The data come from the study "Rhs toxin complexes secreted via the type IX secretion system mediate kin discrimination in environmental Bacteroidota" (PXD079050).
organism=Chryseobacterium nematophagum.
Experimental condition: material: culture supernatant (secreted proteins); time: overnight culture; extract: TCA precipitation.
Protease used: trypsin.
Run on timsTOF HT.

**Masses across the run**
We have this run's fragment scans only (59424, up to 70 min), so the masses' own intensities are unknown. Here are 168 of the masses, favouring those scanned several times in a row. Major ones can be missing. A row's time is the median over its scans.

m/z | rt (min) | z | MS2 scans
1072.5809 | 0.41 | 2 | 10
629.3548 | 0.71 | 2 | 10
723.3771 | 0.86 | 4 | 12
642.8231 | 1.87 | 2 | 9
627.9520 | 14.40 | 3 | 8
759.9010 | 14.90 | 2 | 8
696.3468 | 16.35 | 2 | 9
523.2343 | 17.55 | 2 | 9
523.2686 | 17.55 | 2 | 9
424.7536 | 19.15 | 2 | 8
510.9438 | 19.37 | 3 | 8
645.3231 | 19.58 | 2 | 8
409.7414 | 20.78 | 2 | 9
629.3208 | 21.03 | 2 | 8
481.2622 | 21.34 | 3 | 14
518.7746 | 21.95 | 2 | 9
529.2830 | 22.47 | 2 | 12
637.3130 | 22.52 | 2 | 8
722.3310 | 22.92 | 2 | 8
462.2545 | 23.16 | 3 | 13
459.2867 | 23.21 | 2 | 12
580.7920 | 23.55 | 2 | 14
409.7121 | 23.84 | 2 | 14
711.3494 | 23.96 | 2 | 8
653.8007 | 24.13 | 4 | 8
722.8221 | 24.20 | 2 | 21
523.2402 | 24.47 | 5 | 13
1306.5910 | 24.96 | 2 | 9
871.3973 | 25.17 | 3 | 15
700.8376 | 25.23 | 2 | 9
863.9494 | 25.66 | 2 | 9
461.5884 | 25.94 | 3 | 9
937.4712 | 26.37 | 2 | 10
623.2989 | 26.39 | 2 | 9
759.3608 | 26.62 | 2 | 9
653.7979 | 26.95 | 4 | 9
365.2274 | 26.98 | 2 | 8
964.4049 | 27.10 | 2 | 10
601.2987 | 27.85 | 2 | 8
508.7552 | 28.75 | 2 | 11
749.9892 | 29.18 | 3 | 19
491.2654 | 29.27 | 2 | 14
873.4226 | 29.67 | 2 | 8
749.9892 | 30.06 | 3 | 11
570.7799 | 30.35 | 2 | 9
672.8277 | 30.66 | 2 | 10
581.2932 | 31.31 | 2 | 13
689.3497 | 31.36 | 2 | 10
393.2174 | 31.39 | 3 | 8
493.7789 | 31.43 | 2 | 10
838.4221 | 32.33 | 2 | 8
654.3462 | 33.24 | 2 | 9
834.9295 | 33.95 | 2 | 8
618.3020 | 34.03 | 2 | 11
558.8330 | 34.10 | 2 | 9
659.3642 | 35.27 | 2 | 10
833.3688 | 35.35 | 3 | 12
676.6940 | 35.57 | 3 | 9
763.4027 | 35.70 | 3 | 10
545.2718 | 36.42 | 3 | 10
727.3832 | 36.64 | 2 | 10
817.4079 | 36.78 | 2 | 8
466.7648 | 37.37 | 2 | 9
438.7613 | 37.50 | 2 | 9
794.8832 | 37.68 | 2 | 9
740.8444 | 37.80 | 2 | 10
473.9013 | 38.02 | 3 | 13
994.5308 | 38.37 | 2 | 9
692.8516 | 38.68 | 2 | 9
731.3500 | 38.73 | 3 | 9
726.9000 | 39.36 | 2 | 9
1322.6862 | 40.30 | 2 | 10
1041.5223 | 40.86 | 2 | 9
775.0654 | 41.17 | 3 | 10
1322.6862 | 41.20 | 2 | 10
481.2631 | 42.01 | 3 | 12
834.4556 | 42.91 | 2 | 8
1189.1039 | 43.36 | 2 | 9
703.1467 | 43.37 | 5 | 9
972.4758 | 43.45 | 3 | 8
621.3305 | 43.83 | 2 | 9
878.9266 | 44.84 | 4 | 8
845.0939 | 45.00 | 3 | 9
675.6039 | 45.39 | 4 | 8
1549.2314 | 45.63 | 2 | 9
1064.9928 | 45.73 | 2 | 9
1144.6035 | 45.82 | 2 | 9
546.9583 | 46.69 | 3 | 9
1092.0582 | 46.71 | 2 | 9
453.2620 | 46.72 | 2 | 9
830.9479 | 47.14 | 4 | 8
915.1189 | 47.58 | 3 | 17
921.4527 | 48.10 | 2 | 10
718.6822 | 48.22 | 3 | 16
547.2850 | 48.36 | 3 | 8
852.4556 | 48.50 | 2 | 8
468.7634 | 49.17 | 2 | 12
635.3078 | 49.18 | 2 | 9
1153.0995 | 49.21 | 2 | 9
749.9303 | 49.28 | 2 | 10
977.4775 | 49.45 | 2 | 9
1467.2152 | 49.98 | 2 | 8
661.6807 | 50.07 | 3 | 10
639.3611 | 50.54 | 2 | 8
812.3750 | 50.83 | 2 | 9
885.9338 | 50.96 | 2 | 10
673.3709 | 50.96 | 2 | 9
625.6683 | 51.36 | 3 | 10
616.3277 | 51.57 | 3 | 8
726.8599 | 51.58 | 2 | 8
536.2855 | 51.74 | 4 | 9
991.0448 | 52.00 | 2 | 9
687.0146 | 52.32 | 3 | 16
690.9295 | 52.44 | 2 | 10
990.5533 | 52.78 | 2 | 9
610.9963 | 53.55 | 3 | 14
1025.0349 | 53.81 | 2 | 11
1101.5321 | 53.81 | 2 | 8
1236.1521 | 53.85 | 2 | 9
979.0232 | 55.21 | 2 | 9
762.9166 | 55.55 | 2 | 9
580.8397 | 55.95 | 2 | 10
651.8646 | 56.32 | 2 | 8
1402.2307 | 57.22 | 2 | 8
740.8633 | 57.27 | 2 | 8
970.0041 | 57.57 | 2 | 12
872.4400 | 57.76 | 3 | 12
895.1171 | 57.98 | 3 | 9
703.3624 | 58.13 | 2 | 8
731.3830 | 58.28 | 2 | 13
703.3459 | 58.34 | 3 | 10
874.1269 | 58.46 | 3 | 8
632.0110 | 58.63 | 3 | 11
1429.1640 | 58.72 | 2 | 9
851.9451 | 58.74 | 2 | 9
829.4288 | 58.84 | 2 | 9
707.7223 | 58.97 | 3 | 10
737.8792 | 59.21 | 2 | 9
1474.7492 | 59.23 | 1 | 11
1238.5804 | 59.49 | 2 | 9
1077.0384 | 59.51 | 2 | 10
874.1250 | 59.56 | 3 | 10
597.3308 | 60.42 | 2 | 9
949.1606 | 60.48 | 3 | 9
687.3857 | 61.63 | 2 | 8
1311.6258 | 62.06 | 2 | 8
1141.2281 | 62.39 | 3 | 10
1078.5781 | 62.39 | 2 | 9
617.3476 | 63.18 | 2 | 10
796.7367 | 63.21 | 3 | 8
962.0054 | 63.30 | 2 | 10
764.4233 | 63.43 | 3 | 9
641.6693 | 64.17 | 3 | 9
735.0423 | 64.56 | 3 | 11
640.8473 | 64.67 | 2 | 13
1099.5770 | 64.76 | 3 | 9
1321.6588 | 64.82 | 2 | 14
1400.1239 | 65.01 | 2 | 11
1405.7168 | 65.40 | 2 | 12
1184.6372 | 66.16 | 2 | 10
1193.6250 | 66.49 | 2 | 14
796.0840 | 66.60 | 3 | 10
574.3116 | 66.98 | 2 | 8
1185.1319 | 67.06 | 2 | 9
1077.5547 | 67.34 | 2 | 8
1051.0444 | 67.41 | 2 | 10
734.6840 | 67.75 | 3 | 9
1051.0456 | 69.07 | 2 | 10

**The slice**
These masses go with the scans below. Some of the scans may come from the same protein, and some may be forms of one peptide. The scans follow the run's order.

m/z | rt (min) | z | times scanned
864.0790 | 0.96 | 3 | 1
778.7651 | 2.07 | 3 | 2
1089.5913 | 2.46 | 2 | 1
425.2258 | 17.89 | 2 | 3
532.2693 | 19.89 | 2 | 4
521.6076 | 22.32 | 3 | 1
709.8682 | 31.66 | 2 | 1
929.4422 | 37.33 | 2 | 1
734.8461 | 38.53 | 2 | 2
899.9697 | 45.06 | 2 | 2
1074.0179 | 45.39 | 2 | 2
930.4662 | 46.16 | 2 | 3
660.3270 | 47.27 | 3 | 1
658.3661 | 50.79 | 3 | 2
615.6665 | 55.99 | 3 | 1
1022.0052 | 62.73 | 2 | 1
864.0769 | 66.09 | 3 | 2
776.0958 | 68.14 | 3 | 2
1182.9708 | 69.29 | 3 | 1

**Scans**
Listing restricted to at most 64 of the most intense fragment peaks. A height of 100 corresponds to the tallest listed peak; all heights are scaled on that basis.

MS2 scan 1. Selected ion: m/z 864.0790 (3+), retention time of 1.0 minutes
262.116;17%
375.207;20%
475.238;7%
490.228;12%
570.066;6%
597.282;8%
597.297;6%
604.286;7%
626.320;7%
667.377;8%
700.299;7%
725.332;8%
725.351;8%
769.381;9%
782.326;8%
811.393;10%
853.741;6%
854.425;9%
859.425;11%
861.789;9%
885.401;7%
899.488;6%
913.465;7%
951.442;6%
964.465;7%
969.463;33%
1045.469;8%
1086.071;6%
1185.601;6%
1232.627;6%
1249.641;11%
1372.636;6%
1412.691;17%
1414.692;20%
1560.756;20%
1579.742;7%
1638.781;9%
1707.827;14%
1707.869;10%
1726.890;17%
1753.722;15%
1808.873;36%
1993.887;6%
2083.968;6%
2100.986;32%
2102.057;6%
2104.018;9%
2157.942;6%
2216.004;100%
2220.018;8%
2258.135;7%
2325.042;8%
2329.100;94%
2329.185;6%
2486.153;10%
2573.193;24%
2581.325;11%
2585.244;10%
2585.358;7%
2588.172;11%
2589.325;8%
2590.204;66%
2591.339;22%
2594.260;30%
Labelled peaks: 262.116 = b2; 375.207 = b3; 475.238 = y3; 490.228 = b4; 604.286 = y4; 782.326 = b6; 854.425 = y6; 969.463 = y15^2+; 1232.627 = y10-H2O; 1560.756 = y12; 1707.827 = y13; 1808.873 = y14; 2083.968 = y16-NH3; 2100.986 = y16; 2216.004 = y17; 2329.100 = y18; 2590.204 = prec
What it could be:
* NFIDYETFFYPLDAIHEWNR (prob. 99%)
Protein: FAD-binding oxidoreductase (D1632_14585, A0A3M7L9V7)

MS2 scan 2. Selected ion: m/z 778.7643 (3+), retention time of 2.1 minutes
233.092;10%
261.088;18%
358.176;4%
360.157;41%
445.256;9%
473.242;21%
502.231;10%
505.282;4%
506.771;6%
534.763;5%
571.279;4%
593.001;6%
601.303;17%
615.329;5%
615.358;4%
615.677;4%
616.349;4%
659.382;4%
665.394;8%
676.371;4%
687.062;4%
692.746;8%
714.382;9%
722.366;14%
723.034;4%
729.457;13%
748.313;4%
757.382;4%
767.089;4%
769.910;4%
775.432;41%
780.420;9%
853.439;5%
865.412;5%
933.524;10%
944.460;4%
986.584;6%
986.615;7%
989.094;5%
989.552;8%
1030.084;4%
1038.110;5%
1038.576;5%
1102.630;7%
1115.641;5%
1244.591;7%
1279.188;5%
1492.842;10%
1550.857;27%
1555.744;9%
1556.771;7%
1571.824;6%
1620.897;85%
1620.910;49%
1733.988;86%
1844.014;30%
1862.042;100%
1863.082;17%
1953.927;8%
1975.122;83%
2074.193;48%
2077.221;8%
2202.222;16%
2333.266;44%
Labelled peaks: 233.092 = a2; 261.088 = b2; 360.157 = b3; 473.242 = b4; 601.303 = b5; 665.394 = y11^2+; 714.382 = b6; 729.457 = y6; 775.432 = y13^2+; 986.584 = y8; 1115.641 = y9; 1492.842 = y12; 1620.897 = y14; 1733.988 = y15; 1844.014 = y16-H2O; 1862.042 = y16; 1975.122 = y17; 2074.193 = y18
What it could be:
* MEVIQIAGYTLEEKIEIAKR (prob. 99%)
Protein: Lon protease (lon, A0A3M7LEK1)

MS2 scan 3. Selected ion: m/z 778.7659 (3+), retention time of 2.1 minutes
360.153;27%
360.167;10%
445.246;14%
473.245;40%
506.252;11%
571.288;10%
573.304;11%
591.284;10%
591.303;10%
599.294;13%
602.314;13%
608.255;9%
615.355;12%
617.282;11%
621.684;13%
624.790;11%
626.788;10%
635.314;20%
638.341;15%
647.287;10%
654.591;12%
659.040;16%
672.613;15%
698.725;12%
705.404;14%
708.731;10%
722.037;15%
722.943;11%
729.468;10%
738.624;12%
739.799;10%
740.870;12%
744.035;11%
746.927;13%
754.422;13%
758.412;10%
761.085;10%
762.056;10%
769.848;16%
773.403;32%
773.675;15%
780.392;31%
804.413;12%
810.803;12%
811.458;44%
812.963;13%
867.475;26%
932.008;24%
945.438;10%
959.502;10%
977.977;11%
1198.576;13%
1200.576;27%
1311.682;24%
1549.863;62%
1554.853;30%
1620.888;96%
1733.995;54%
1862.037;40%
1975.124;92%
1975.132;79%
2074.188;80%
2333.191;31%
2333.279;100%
Same precursor as scan 2 and at about the same time. Shared peaks include that scan's b3, b4, y6, y14, y15, y16, y17 and y18.
Labelled peaks: 360.153 = b3; 445.246 = a4; 473.245 = b4; 729.468 = y6; 746.927 = y12^2+; 1549.863 = y13; 1620.888 = y14; 1733.995 = y15; 1862.037 = y16; 1975.124 = y17; 2074.188 = y18
What it could be:
* MEVIQIAGYTLEEKIEIAKR (prob. 90%)
Protein: Lon protease (lon, A0A3M7LEK1)

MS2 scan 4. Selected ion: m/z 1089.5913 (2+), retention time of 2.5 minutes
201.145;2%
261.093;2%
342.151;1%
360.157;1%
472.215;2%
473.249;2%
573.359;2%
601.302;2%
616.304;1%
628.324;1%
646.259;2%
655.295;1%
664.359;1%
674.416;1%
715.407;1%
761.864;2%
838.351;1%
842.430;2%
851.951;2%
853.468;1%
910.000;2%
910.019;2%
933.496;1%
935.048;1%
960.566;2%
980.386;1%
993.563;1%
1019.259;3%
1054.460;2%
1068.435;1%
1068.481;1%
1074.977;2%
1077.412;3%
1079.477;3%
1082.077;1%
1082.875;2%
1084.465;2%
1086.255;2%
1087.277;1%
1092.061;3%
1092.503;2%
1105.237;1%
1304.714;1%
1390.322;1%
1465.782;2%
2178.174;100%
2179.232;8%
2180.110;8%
Against scan 2, the neutral mass is about 156.10 Da lighter. Shared peaks include scan 2's b2, b3, b4 and b5. Shifted by that mass: that scan's y6 to 573.359 (y5 here).
Labelled peaks: 261.093 = b2; 342.151 = b3-H2O; 360.157 = b3; 473.249 = b4; 573.359 = y5; 601.302 = b5; 842.430 = b8; 853.468 = y15^2+; 910.019 = y16^2+; 2178.174 = prec
What it could be:
* MEVIQIAGYTLEEKIEIAK (prob. 90%)
Protein: Lon protease (lon, A0A3M7LEK1)

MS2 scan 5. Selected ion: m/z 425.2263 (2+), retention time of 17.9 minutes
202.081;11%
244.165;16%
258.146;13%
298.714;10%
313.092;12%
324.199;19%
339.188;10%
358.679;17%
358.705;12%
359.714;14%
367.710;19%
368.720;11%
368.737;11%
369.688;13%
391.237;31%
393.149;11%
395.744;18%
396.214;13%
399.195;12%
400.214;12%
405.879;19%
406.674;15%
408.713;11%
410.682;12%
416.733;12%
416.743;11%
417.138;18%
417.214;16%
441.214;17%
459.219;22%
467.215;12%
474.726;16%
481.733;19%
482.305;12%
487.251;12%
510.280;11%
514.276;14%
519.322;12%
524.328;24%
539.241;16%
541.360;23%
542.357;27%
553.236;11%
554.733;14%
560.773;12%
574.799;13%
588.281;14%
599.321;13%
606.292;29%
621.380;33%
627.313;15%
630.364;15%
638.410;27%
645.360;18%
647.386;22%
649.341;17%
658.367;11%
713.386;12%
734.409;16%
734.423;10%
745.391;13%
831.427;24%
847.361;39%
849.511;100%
Labelled peaks: no ion series assigned
What it could be: no reliable match

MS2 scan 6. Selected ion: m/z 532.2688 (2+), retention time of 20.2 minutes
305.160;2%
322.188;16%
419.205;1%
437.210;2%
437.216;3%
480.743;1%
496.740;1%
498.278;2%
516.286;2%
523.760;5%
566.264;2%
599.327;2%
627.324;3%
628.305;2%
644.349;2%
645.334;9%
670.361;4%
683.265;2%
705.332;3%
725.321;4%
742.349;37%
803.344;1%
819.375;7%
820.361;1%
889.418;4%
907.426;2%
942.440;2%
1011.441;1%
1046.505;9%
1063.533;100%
Labelled peaks: no ion series assigned
What it could be: unidentified

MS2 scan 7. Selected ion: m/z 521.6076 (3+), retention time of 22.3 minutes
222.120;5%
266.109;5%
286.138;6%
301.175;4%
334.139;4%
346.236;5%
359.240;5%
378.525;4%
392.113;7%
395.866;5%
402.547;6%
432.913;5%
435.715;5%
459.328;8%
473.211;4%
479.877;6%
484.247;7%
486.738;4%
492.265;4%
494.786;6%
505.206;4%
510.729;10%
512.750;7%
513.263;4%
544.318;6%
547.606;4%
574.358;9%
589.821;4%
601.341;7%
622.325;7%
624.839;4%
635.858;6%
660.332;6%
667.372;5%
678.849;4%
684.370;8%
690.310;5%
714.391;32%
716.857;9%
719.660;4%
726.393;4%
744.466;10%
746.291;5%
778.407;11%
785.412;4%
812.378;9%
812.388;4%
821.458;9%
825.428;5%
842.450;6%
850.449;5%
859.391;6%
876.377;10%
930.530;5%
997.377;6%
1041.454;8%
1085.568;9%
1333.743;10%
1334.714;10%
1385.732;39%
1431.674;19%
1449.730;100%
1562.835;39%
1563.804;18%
Labelled peaks: 392.113 = int. DM(ox)E; 459.328 = y4; 505.206 = b4; 574.358 = y5; 690.310 = b6; 716.857 = y13-NH3^2+; 744.466 = y7; 812.378 = b8-CH4SO; 876.377 = b8; 930.530 = y9; 1334.714 = y12; 1385.732 = y13-CH4SO; 1449.730 = y13
What it could be:
* IDM(ox)EKGEGLDLAKK (prob. 99%)
Protein: Thioredoxin family protein (D1632_08000, A0A3M7LBY7)

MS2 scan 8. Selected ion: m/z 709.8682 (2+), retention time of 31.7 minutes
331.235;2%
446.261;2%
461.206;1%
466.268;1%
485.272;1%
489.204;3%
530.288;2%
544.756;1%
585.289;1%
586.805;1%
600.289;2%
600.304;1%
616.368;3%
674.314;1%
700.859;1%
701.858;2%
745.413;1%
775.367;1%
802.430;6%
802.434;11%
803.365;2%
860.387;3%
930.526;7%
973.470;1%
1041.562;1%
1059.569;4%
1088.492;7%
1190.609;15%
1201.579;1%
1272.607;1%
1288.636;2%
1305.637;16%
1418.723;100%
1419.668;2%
Labelled peaks: 331.235 = y3; 446.261 = y4; 461.206 = a4; 489.204 = b4; 530.288 = y10^2+; 544.756 = b10^2+; 586.805 = y11-H2O^2+; 616.368 = y6; 674.314 = b6; 700.859 = prec-H2O^2+; 745.413 = y7; 775.367 = a7; 802.430 = y8; 803.365 = b7; 860.387 = b8; 930.526 = y9; 973.470 = b9; 1041.562 = y10-H2O; 1059.569 = y10; 1088.492 = b10; 1190.609 = y11; 1201.579 = b11; 1272.607 = b12; 1305.637 = y12; 1418.723 = prec
What it could be:
* IDMEKGEGLDLAK (prob. 99%)
Protein: Thioredoxin family protein (D1632_08000, A0A3M7LBY7)

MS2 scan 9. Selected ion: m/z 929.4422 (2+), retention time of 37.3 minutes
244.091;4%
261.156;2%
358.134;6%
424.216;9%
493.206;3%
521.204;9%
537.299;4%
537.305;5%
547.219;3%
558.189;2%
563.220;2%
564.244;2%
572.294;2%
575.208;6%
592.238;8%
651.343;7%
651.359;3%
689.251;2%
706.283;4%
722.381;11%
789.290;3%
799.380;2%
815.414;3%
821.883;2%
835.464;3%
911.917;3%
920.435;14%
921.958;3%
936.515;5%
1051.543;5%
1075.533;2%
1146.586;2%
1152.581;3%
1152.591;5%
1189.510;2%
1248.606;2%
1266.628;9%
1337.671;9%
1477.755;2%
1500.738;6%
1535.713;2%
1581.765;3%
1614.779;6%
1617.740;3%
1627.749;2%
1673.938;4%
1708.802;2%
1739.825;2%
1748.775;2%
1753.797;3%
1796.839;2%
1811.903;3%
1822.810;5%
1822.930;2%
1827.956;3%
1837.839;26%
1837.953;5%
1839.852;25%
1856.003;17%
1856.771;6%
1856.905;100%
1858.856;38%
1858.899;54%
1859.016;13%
Labelled peaks: 244.091 = b2; 261.156 = y2; 358.134 = b3; 424.216 = y3; 493.206 = a4; 521.204 = b4; 537.305 = y4; 564.244 = a5; 575.208 = b5-NH3; 592.238 = b5; 651.343 = y5; 689.251 = b6-NH3; 706.283 = b6; 722.381 = y6; 799.380 = y14-NH3^2+; 835.464 = y7; 920.435 = prec-H2O^2+; 936.515 = y8; 1051.543 = y9; 1152.591 = y10; 1189.510 = b11-H2O; 1248.606 = y11-H2O; 1266.628 = y11; 1337.671 = y12; 1500.738 = y13; 1614.779 = y14
What it could be:
* NENYANTDTLANLYNK (prob. 99%)
Protein: Thioredoxin family protein (D1632_08000, A0A3M7LBY7)

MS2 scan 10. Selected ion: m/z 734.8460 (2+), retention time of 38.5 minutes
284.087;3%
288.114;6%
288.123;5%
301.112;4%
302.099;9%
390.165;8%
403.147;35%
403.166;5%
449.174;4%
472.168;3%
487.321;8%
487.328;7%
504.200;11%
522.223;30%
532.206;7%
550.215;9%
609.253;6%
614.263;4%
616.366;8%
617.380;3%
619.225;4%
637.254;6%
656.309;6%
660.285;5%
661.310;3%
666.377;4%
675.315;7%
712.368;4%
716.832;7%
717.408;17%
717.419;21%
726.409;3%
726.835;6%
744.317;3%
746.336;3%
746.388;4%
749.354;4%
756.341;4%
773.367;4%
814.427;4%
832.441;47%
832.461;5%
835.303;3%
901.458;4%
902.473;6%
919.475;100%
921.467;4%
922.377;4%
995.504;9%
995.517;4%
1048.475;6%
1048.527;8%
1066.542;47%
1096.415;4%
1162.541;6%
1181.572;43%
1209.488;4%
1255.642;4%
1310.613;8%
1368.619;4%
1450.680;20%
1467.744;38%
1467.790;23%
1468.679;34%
Labelled peaks: 284.087 = int. GED-H2O; 288.123 = b3; 302.099 = int. GED; 403.147 = b4; 487.321 = y4; 522.223 = a5; 532.206 = b5-H2O; 550.215 = b5; 609.253 = a6; 616.366 = y5; 637.254 = b6; 675.315 = y12-H2O^2+; 717.419 = y6; 814.427 = y7-H2O; 832.441 = y7; 835.303 = b8-H2O; 901.458 = y8-H2O; 919.475 = y8; 1048.527 = y9-H2O; 1066.542 = y9; 1096.415 = b10; 1181.572 = y10; 1209.488 = b11; 1310.613 = y11; 1468.679 = prec
What it could be:
* TGEDFSDTENLLK (prob. 99%)
Protein: Thioredoxin family protein (D1632_08000, A0A3M7LBY7)

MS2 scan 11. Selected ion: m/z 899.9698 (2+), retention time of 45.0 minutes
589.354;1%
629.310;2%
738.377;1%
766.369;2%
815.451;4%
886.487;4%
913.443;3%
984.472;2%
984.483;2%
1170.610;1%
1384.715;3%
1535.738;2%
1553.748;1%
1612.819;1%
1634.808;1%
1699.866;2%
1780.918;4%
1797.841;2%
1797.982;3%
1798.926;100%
Labelled peaks: no ion series assigned
What it could be: no reliable match

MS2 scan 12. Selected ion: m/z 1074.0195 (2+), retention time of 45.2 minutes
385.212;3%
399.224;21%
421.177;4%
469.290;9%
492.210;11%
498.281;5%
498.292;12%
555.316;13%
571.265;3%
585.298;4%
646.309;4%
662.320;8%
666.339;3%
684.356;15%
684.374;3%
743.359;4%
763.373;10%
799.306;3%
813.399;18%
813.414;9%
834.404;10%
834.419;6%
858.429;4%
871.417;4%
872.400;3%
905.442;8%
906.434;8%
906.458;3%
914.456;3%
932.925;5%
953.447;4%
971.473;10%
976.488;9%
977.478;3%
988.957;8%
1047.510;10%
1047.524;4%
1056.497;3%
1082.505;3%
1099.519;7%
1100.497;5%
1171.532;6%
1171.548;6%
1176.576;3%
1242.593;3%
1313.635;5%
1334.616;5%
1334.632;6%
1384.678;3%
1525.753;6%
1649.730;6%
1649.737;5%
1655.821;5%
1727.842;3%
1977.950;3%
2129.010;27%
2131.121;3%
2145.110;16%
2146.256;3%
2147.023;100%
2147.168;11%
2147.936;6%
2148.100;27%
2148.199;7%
Labelled peaks: no ion series assigned
What it could be: no confident match

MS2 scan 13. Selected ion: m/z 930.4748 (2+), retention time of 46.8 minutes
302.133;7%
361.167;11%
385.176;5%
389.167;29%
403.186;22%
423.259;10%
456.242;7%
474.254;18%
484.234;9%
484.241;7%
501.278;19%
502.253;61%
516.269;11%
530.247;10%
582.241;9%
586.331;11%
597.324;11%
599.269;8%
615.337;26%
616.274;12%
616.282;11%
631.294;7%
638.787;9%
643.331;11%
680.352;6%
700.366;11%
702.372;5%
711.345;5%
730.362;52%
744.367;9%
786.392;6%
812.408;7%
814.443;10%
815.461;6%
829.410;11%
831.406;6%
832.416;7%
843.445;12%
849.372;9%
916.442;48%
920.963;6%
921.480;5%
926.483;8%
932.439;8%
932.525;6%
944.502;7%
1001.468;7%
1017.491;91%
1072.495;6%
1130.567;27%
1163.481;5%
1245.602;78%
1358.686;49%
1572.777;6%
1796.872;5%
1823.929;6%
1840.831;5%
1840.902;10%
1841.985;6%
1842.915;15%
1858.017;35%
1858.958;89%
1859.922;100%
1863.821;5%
Labelled peaks: 302.133 = int. SDV; 385.176 = b4-H2O; 389.167 = int. SSDV; 403.186 = b4; 423.259 = y3; 474.254 = a5; 484.241 = b5-H2O; 502.253 = b5; 586.331 = y4; 597.324 = b6-H2O; 615.337 = b6; 700.366 = y5; 702.372 = a7; 730.362 = b7; 829.410 = y6; 843.445 = b8; 916.442 = y7; 926.483 = b9-H2O; 944.502 = b9; 1017.491 = y8; 1130.567 = y9; 1245.602 = y10; 1358.686 = y11; 1572.777 = y13; 1859.922 = prec
What it could be:
* ISSDVIDITSENYYLK (prob. 99%)
Protein: Uncharacterized protein (D1632_08805, A0A3M7LAD4)

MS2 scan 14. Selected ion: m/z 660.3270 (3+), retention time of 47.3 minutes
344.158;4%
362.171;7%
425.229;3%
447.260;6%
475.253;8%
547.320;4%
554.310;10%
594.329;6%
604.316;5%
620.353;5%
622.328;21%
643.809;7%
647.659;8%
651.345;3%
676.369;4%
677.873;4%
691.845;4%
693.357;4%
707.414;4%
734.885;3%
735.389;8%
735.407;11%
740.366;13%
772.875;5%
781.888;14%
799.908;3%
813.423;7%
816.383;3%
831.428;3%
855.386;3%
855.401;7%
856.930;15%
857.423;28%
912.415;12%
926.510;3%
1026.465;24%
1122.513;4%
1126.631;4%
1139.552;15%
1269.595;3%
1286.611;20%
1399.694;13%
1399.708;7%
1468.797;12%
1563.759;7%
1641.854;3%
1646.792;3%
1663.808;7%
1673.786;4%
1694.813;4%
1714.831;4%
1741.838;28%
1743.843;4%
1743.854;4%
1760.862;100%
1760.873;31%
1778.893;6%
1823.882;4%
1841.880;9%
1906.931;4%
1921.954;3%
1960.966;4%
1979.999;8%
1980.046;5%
Labelled peaks: 362.171 = y6-NH3^2+; 475.253 = int. PTYL; 554.310 = y4; 622.328 = int. PTYLF; 643.809 = y11^2+; 691.845 = y12-NH3^2+; 693.357 = b6; 735.407 = int. PTYLFI; 740.366 = y6; 772.875 = y13-H2O^2+; 781.888 = y13^2+; 855.401 = y7; 912.415 = y8; 1026.465 = y9; 1122.513 = y10-NH3; 1139.552 = y10; 1269.595 = y11-NH3; 1286.611 = y11; 1399.694 = y12; 1646.792 = y14-NH3; 1663.808 = y14; 1743.843 = y15-NH3; 1760.862 = y15
What it could be:
* AFPTYLFINGDGEEIHR (prob. 99%)
Protein: Thioredoxin family protein (D1632_08000, A0A3M7LBY7)

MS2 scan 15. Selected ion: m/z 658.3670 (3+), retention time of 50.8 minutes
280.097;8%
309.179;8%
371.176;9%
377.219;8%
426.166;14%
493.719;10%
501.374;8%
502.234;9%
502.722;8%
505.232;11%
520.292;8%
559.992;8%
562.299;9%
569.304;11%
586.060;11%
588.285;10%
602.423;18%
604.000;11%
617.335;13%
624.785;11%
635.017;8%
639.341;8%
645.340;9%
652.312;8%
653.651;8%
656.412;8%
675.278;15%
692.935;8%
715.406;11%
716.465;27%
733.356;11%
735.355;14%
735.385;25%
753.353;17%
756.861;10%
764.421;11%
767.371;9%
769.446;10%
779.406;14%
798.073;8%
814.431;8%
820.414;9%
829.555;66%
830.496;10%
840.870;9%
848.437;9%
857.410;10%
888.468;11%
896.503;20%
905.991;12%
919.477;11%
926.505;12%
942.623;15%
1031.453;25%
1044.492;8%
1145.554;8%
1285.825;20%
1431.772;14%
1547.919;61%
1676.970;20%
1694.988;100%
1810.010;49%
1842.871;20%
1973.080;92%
Labelled peaks: 426.166 = b3; 501.374 = y4; 602.423 = y5; 716.465 = y6; 829.555 = y7; 896.503 = y15-H2O^2+; 942.623 = y8; 1031.453 = b8; 1285.825 = y11; 1547.919 = y13; 1676.970 = y14-H2O; 1694.988 = y14; 1810.010 = y15; 1973.080 = prec
What it could be:
* YDFFDKNTILNTIIKK (prob. 99%)
Protein: Thioredoxin family protein (D1632_08000, A0A3M7LBY7)

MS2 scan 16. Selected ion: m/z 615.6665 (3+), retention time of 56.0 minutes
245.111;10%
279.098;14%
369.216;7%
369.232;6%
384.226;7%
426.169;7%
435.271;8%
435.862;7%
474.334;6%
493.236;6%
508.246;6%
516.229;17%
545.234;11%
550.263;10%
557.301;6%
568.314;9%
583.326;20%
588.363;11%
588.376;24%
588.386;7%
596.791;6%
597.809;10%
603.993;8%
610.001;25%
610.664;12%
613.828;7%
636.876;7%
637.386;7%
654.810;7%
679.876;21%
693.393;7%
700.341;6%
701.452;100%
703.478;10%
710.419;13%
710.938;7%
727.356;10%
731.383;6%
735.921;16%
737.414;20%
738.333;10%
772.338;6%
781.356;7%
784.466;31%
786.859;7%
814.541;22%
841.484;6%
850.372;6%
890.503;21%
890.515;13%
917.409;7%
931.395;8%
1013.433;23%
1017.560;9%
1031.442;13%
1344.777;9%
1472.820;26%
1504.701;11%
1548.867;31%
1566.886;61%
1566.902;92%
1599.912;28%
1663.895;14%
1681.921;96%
Relative to scan 15, the neutral mass is about 128.10 Da lighter. Recurring here: that scan's b3 and b8. Moved by the same mass: that scan's y6 to 588.376 (y5 here), y7 to 701.452 (y6 here), y14 to 1566.886 (y13 here), y15 to 1681.921 (y14 here).
Labelled peaks: 279.098 = b2; 426.169 = b3; 474.334 = y4; 516.229 = b8^2+; 588.376 = y5; 610.001 = prec-NH3^3+; 636.876 = y11^2+; 701.452 = y6; 710.419 = y12^2+; 814.541 = y7; 1013.433 = b8-H2O; 1031.442 = b8; 1548.867 = y13-H2O; 1566.886 = y13; 1663.895 = y14-H2O; 1681.921 = y14
What it could be:
* YDFFDKNTILNTIIK (prob. 99%)
Protein: Thioredoxin family protein (D1632_08000, A0A3M7LBY7)

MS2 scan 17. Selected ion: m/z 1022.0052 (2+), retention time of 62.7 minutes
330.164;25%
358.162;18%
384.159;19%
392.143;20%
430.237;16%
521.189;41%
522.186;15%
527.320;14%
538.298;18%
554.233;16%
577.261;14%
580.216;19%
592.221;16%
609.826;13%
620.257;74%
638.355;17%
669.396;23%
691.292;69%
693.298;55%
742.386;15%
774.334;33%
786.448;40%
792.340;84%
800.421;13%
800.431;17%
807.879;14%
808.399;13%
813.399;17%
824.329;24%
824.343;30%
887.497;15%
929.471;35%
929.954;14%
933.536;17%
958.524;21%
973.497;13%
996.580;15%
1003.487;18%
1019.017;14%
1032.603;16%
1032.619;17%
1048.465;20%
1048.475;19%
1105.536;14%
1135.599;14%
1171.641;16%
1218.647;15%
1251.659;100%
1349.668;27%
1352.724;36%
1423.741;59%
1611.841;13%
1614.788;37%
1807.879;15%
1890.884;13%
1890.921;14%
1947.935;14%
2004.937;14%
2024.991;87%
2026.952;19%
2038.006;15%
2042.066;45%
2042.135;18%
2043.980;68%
Labelled peaks: 358.162 = int. EEV; 392.143 = b3; 521.189 = b4; 620.257 = b5; 691.292 = b6; 774.334 = b7-H2O; 792.340 = b7; 1251.659 = y10; 1352.724 = y11; 1423.741 = y12
What it could be:
* DFEEVATPEFDLLLNYK (prob. 90%)
Protein: Uncharacterized protein (D1632_08805, A0A3M7LAD4)

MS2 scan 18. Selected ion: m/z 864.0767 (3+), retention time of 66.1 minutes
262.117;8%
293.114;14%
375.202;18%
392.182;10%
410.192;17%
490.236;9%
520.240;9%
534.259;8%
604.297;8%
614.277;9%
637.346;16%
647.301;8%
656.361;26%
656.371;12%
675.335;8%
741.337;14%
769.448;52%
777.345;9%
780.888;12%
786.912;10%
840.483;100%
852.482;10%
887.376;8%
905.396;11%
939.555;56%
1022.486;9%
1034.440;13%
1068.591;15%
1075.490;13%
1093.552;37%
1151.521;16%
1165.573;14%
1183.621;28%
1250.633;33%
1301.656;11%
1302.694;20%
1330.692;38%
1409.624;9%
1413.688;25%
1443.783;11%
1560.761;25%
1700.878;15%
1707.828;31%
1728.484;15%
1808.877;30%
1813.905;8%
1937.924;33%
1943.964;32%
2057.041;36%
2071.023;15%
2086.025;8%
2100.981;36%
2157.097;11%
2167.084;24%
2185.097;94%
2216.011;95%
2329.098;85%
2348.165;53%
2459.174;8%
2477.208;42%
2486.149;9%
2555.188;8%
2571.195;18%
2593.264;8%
The same precursor as scan 1, but 65 min later. The peaks in common include scan 1's b3, b4, y12, y13, y14, y16, y17 and y18.
Labelled peaks: 262.117 = b2; 375.202 = b3; 392.182 = int. IDY; 490.236 = b4; 741.337 = y5; 780.888 = y12^2+; 1022.486 = y8-H2O; 1151.521 = b18^2+; 1250.633 = y10; 1413.688 = y11; 1560.761 = y12; 1707.828 = y13; 1808.877 = y14; 1937.924 = y15; 2100.981 = y16; 2216.011 = y17; 2329.098 = y18; 2459.174 = y19-NH3
What it could be:
* NFIDYETFFYPLDAIHEWNR (prob. 99%)
Protein: FAD-binding oxidoreductase (D1632_14585, A0A3M7L9V7)

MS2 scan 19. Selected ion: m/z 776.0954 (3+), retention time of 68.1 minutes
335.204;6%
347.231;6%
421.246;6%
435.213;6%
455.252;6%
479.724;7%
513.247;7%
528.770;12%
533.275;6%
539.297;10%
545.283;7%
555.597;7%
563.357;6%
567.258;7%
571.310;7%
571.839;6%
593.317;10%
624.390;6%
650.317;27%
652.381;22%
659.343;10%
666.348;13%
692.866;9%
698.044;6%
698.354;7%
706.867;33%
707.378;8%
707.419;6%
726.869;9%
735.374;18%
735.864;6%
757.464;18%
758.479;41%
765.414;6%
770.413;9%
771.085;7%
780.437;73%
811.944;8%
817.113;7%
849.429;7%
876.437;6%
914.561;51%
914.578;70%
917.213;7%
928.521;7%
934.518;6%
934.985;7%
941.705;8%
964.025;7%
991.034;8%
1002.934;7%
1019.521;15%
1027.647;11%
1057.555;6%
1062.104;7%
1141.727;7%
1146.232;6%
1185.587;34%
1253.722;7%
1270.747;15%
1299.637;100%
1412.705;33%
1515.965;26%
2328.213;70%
Labelled peaks: 347.231 = y3; 455.252 = b8-H2O^2+; 528.770 = b9^2+; 539.297 = b5; 650.317 = b11^2+; 652.381 = b6; 698.354 = b12-NH3^2+; 706.867 = b12^2+; 726.869 = b13-NH3^2+; 735.374 = b13^2+; 758.479 = y7; 765.414 = y14-NH3^2+; 770.413 = prec-NH3^3+; 780.437 = b7; 914.561 = y9; 1027.647 = y10; 1185.587 = b10; 1253.722 = y12-NH3; 1270.747 = y12; 1299.637 = b11; 1412.705 = b12
What it could be:
* VRPDAIQFEENIGVNAIISIK (prob. 99%)
Protein: Putative exodeoxyribonuclease 8 PDDEXK-like domain-containing protein (D1632_15575, A0A3M7LAC2)

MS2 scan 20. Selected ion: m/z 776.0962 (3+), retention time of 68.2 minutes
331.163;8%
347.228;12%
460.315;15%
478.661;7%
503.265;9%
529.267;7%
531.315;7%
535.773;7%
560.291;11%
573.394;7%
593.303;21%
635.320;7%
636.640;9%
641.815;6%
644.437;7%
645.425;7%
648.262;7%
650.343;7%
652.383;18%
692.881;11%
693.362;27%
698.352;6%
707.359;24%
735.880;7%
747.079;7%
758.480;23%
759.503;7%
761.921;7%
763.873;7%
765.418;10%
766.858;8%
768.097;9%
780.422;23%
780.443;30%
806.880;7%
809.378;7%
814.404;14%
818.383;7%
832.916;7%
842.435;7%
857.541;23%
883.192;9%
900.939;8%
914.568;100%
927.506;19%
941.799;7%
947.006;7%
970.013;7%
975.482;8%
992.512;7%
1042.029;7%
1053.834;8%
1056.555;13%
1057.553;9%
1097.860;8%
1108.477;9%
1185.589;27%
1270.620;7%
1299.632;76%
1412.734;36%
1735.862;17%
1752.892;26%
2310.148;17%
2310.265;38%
The same precursor as scan 19 and at about the same time. Recurring here: that scan's b6, b7, b10, b11, b12, y3, y7 and y9.
Labelled peaks: 347.228 = y3; 460.315 = y4; 573.394 = y5; 593.303 = b10^2+; 641.815 = b11-NH3^2+; 644.437 = y6; 652.383 = b6; 698.352 = b12-NH3^2+; 758.480 = y7; 765.418 = y14-NH3^2+; 780.443 = b7; 832.916 = b15-H2O^2+; 857.541 = y8; 914.568 = y9; 927.506 = b8; 1056.555 = b9; 1057.553 = b9 13C; 1185.589 = b10; 1299.632 = b11; 1412.734 = b12; 1735.862 = b16-H2O
What it could be:
* VRPDAIQFEENIGVNAIISIK (prob. 99%)
Protein: Putative exodeoxyribonuclease 8 PDDEXK-like domain-containing protein (D1632_15575, A0A3M7LAC2)

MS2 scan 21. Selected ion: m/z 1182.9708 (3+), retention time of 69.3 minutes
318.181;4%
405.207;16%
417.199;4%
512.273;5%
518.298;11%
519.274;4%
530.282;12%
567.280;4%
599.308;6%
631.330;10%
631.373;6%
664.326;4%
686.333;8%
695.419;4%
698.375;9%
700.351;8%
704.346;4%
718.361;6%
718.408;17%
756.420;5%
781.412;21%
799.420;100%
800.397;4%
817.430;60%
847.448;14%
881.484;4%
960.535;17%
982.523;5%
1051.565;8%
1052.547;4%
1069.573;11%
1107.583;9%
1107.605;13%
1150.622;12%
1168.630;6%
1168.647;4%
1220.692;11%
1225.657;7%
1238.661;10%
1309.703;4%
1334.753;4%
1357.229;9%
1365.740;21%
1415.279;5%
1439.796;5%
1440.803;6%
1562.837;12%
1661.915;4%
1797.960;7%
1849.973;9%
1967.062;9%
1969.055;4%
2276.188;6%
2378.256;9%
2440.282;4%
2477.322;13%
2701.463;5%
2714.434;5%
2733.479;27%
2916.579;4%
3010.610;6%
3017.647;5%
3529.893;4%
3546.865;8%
Labelled peaks: 318.181 = y3; 405.207 = y4; 417.199 = b4; 512.273 = b5-H2O; 518.298 = y5; 530.282 = b5; 631.330 = b6; 631.373 = y6; 700.351 = b7-H2O; 718.361 = b7; 718.408 = y7; 799.420 = b8-H2O; 817.430 = b8; 847.448 = y8; 960.535 = y9; 1052.547 = b11-H2O; 1107.605 = y10; 1220.692 = y11; 1309.703 = b14-H2O; 1357.229 = y27-NH3^2+; 1365.740 = y27^2+; 1415.279 = y28^2+; 1440.803 = b15; 1562.837 = y15; 1661.915 = y16; 1849.973 = y18; 1967.062 = b20-H2O; 2378.256 = y23; 2440.282 = b25; 2477.322 = y24; 3017.647 = y30
What it could be:
* SLSEITSVPGVVTGLAWTSVGGDILFIESILSNGK (prob. 99%)
Protein: Lon protease (lon, A0A3M7LEK1)

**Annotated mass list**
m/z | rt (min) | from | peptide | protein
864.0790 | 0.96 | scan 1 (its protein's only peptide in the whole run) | NFIDYETFFYPLDAIHEWNR | FAD-binding oxidoreductase (A0A3M7L9V7) (rests on one peptide)
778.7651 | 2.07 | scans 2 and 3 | MEVIQIAGYTLEEKIEIAKR | lon
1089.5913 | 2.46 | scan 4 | MEVIQIAGYTLEEKIEIAK | lon
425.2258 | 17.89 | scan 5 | not assigned | -
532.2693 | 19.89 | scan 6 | not assigned | -
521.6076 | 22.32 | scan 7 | IDM(ox)EKGEGLDLAKK | Thioredoxin family protein (A0A3M7LBY7)
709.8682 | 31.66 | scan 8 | IDMEKGEGLDLAK | Thioredoxin family protein (A0A3M7LBY7)
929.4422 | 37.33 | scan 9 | NENYANTDTLANLYNK | Thioredoxin family protein (A0A3M7LBY7)
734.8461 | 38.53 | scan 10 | TGEDFSDTENLLK | Thioredoxin family protein (A0A3M7LBY7)
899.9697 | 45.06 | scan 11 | not assigned | -
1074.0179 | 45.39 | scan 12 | not assigned | -
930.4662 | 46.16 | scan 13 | ISSDVIDITSENYYLK | Uncharacterized protein (A0A3M7LAD4)
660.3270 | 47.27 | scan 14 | AFPTYLFINGDGEEIHR | Thioredoxin family protein (A0A3M7LBY7)
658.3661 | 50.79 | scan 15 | YDFFDKNTILNTIIKK | Thioredoxin family protein (A0A3M7LBY7)
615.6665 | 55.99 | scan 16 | YDFFDKNTILNTIIK | Thioredoxin family protein (A0A3M7LBY7)
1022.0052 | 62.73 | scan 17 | DFEEVATPEFDLLLNYK | Uncharacterized protein (A0A3M7LAD4)
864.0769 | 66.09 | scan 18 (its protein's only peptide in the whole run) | NFIDYETFFYPLDAIHEWNR | FAD-binding oxidoreductase (A0A3M7L9V7) (rests on one peptide)
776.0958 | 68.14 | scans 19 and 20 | VRPDAIQFEENIGVNAIISIK | Putative exodeoxyribonuclease 8 PDDEXK-like domain-containing protein (A0A3M7LAC2)
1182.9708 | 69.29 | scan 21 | SLSEITSVPGVVTGLAWTSVGGDILFIESILSNGK | lon

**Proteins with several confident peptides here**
- Scans 2, 3, 4 and 21: 3 peptides of Lon protease (lon, A0A3M7LEK1). These scans cover residues 515-534 and 615-649 of its 801 residues.
- Scans 7, 8, 9, 10, 14, 15 and 16: 7 peptides of Thioredoxin family protein (D1632_08000, A0A3M7LBY7). These scans cover residues 80-93, 98-114, 223-238, 336-351 and 372-384 of its 386 residues.
- Scans 13 and 17: 2 peptides of Uncharacterized protein (D1632_08805, A0A3M7LAD4). These scans cover residues 80-95 and 123-139 of its 243 residues.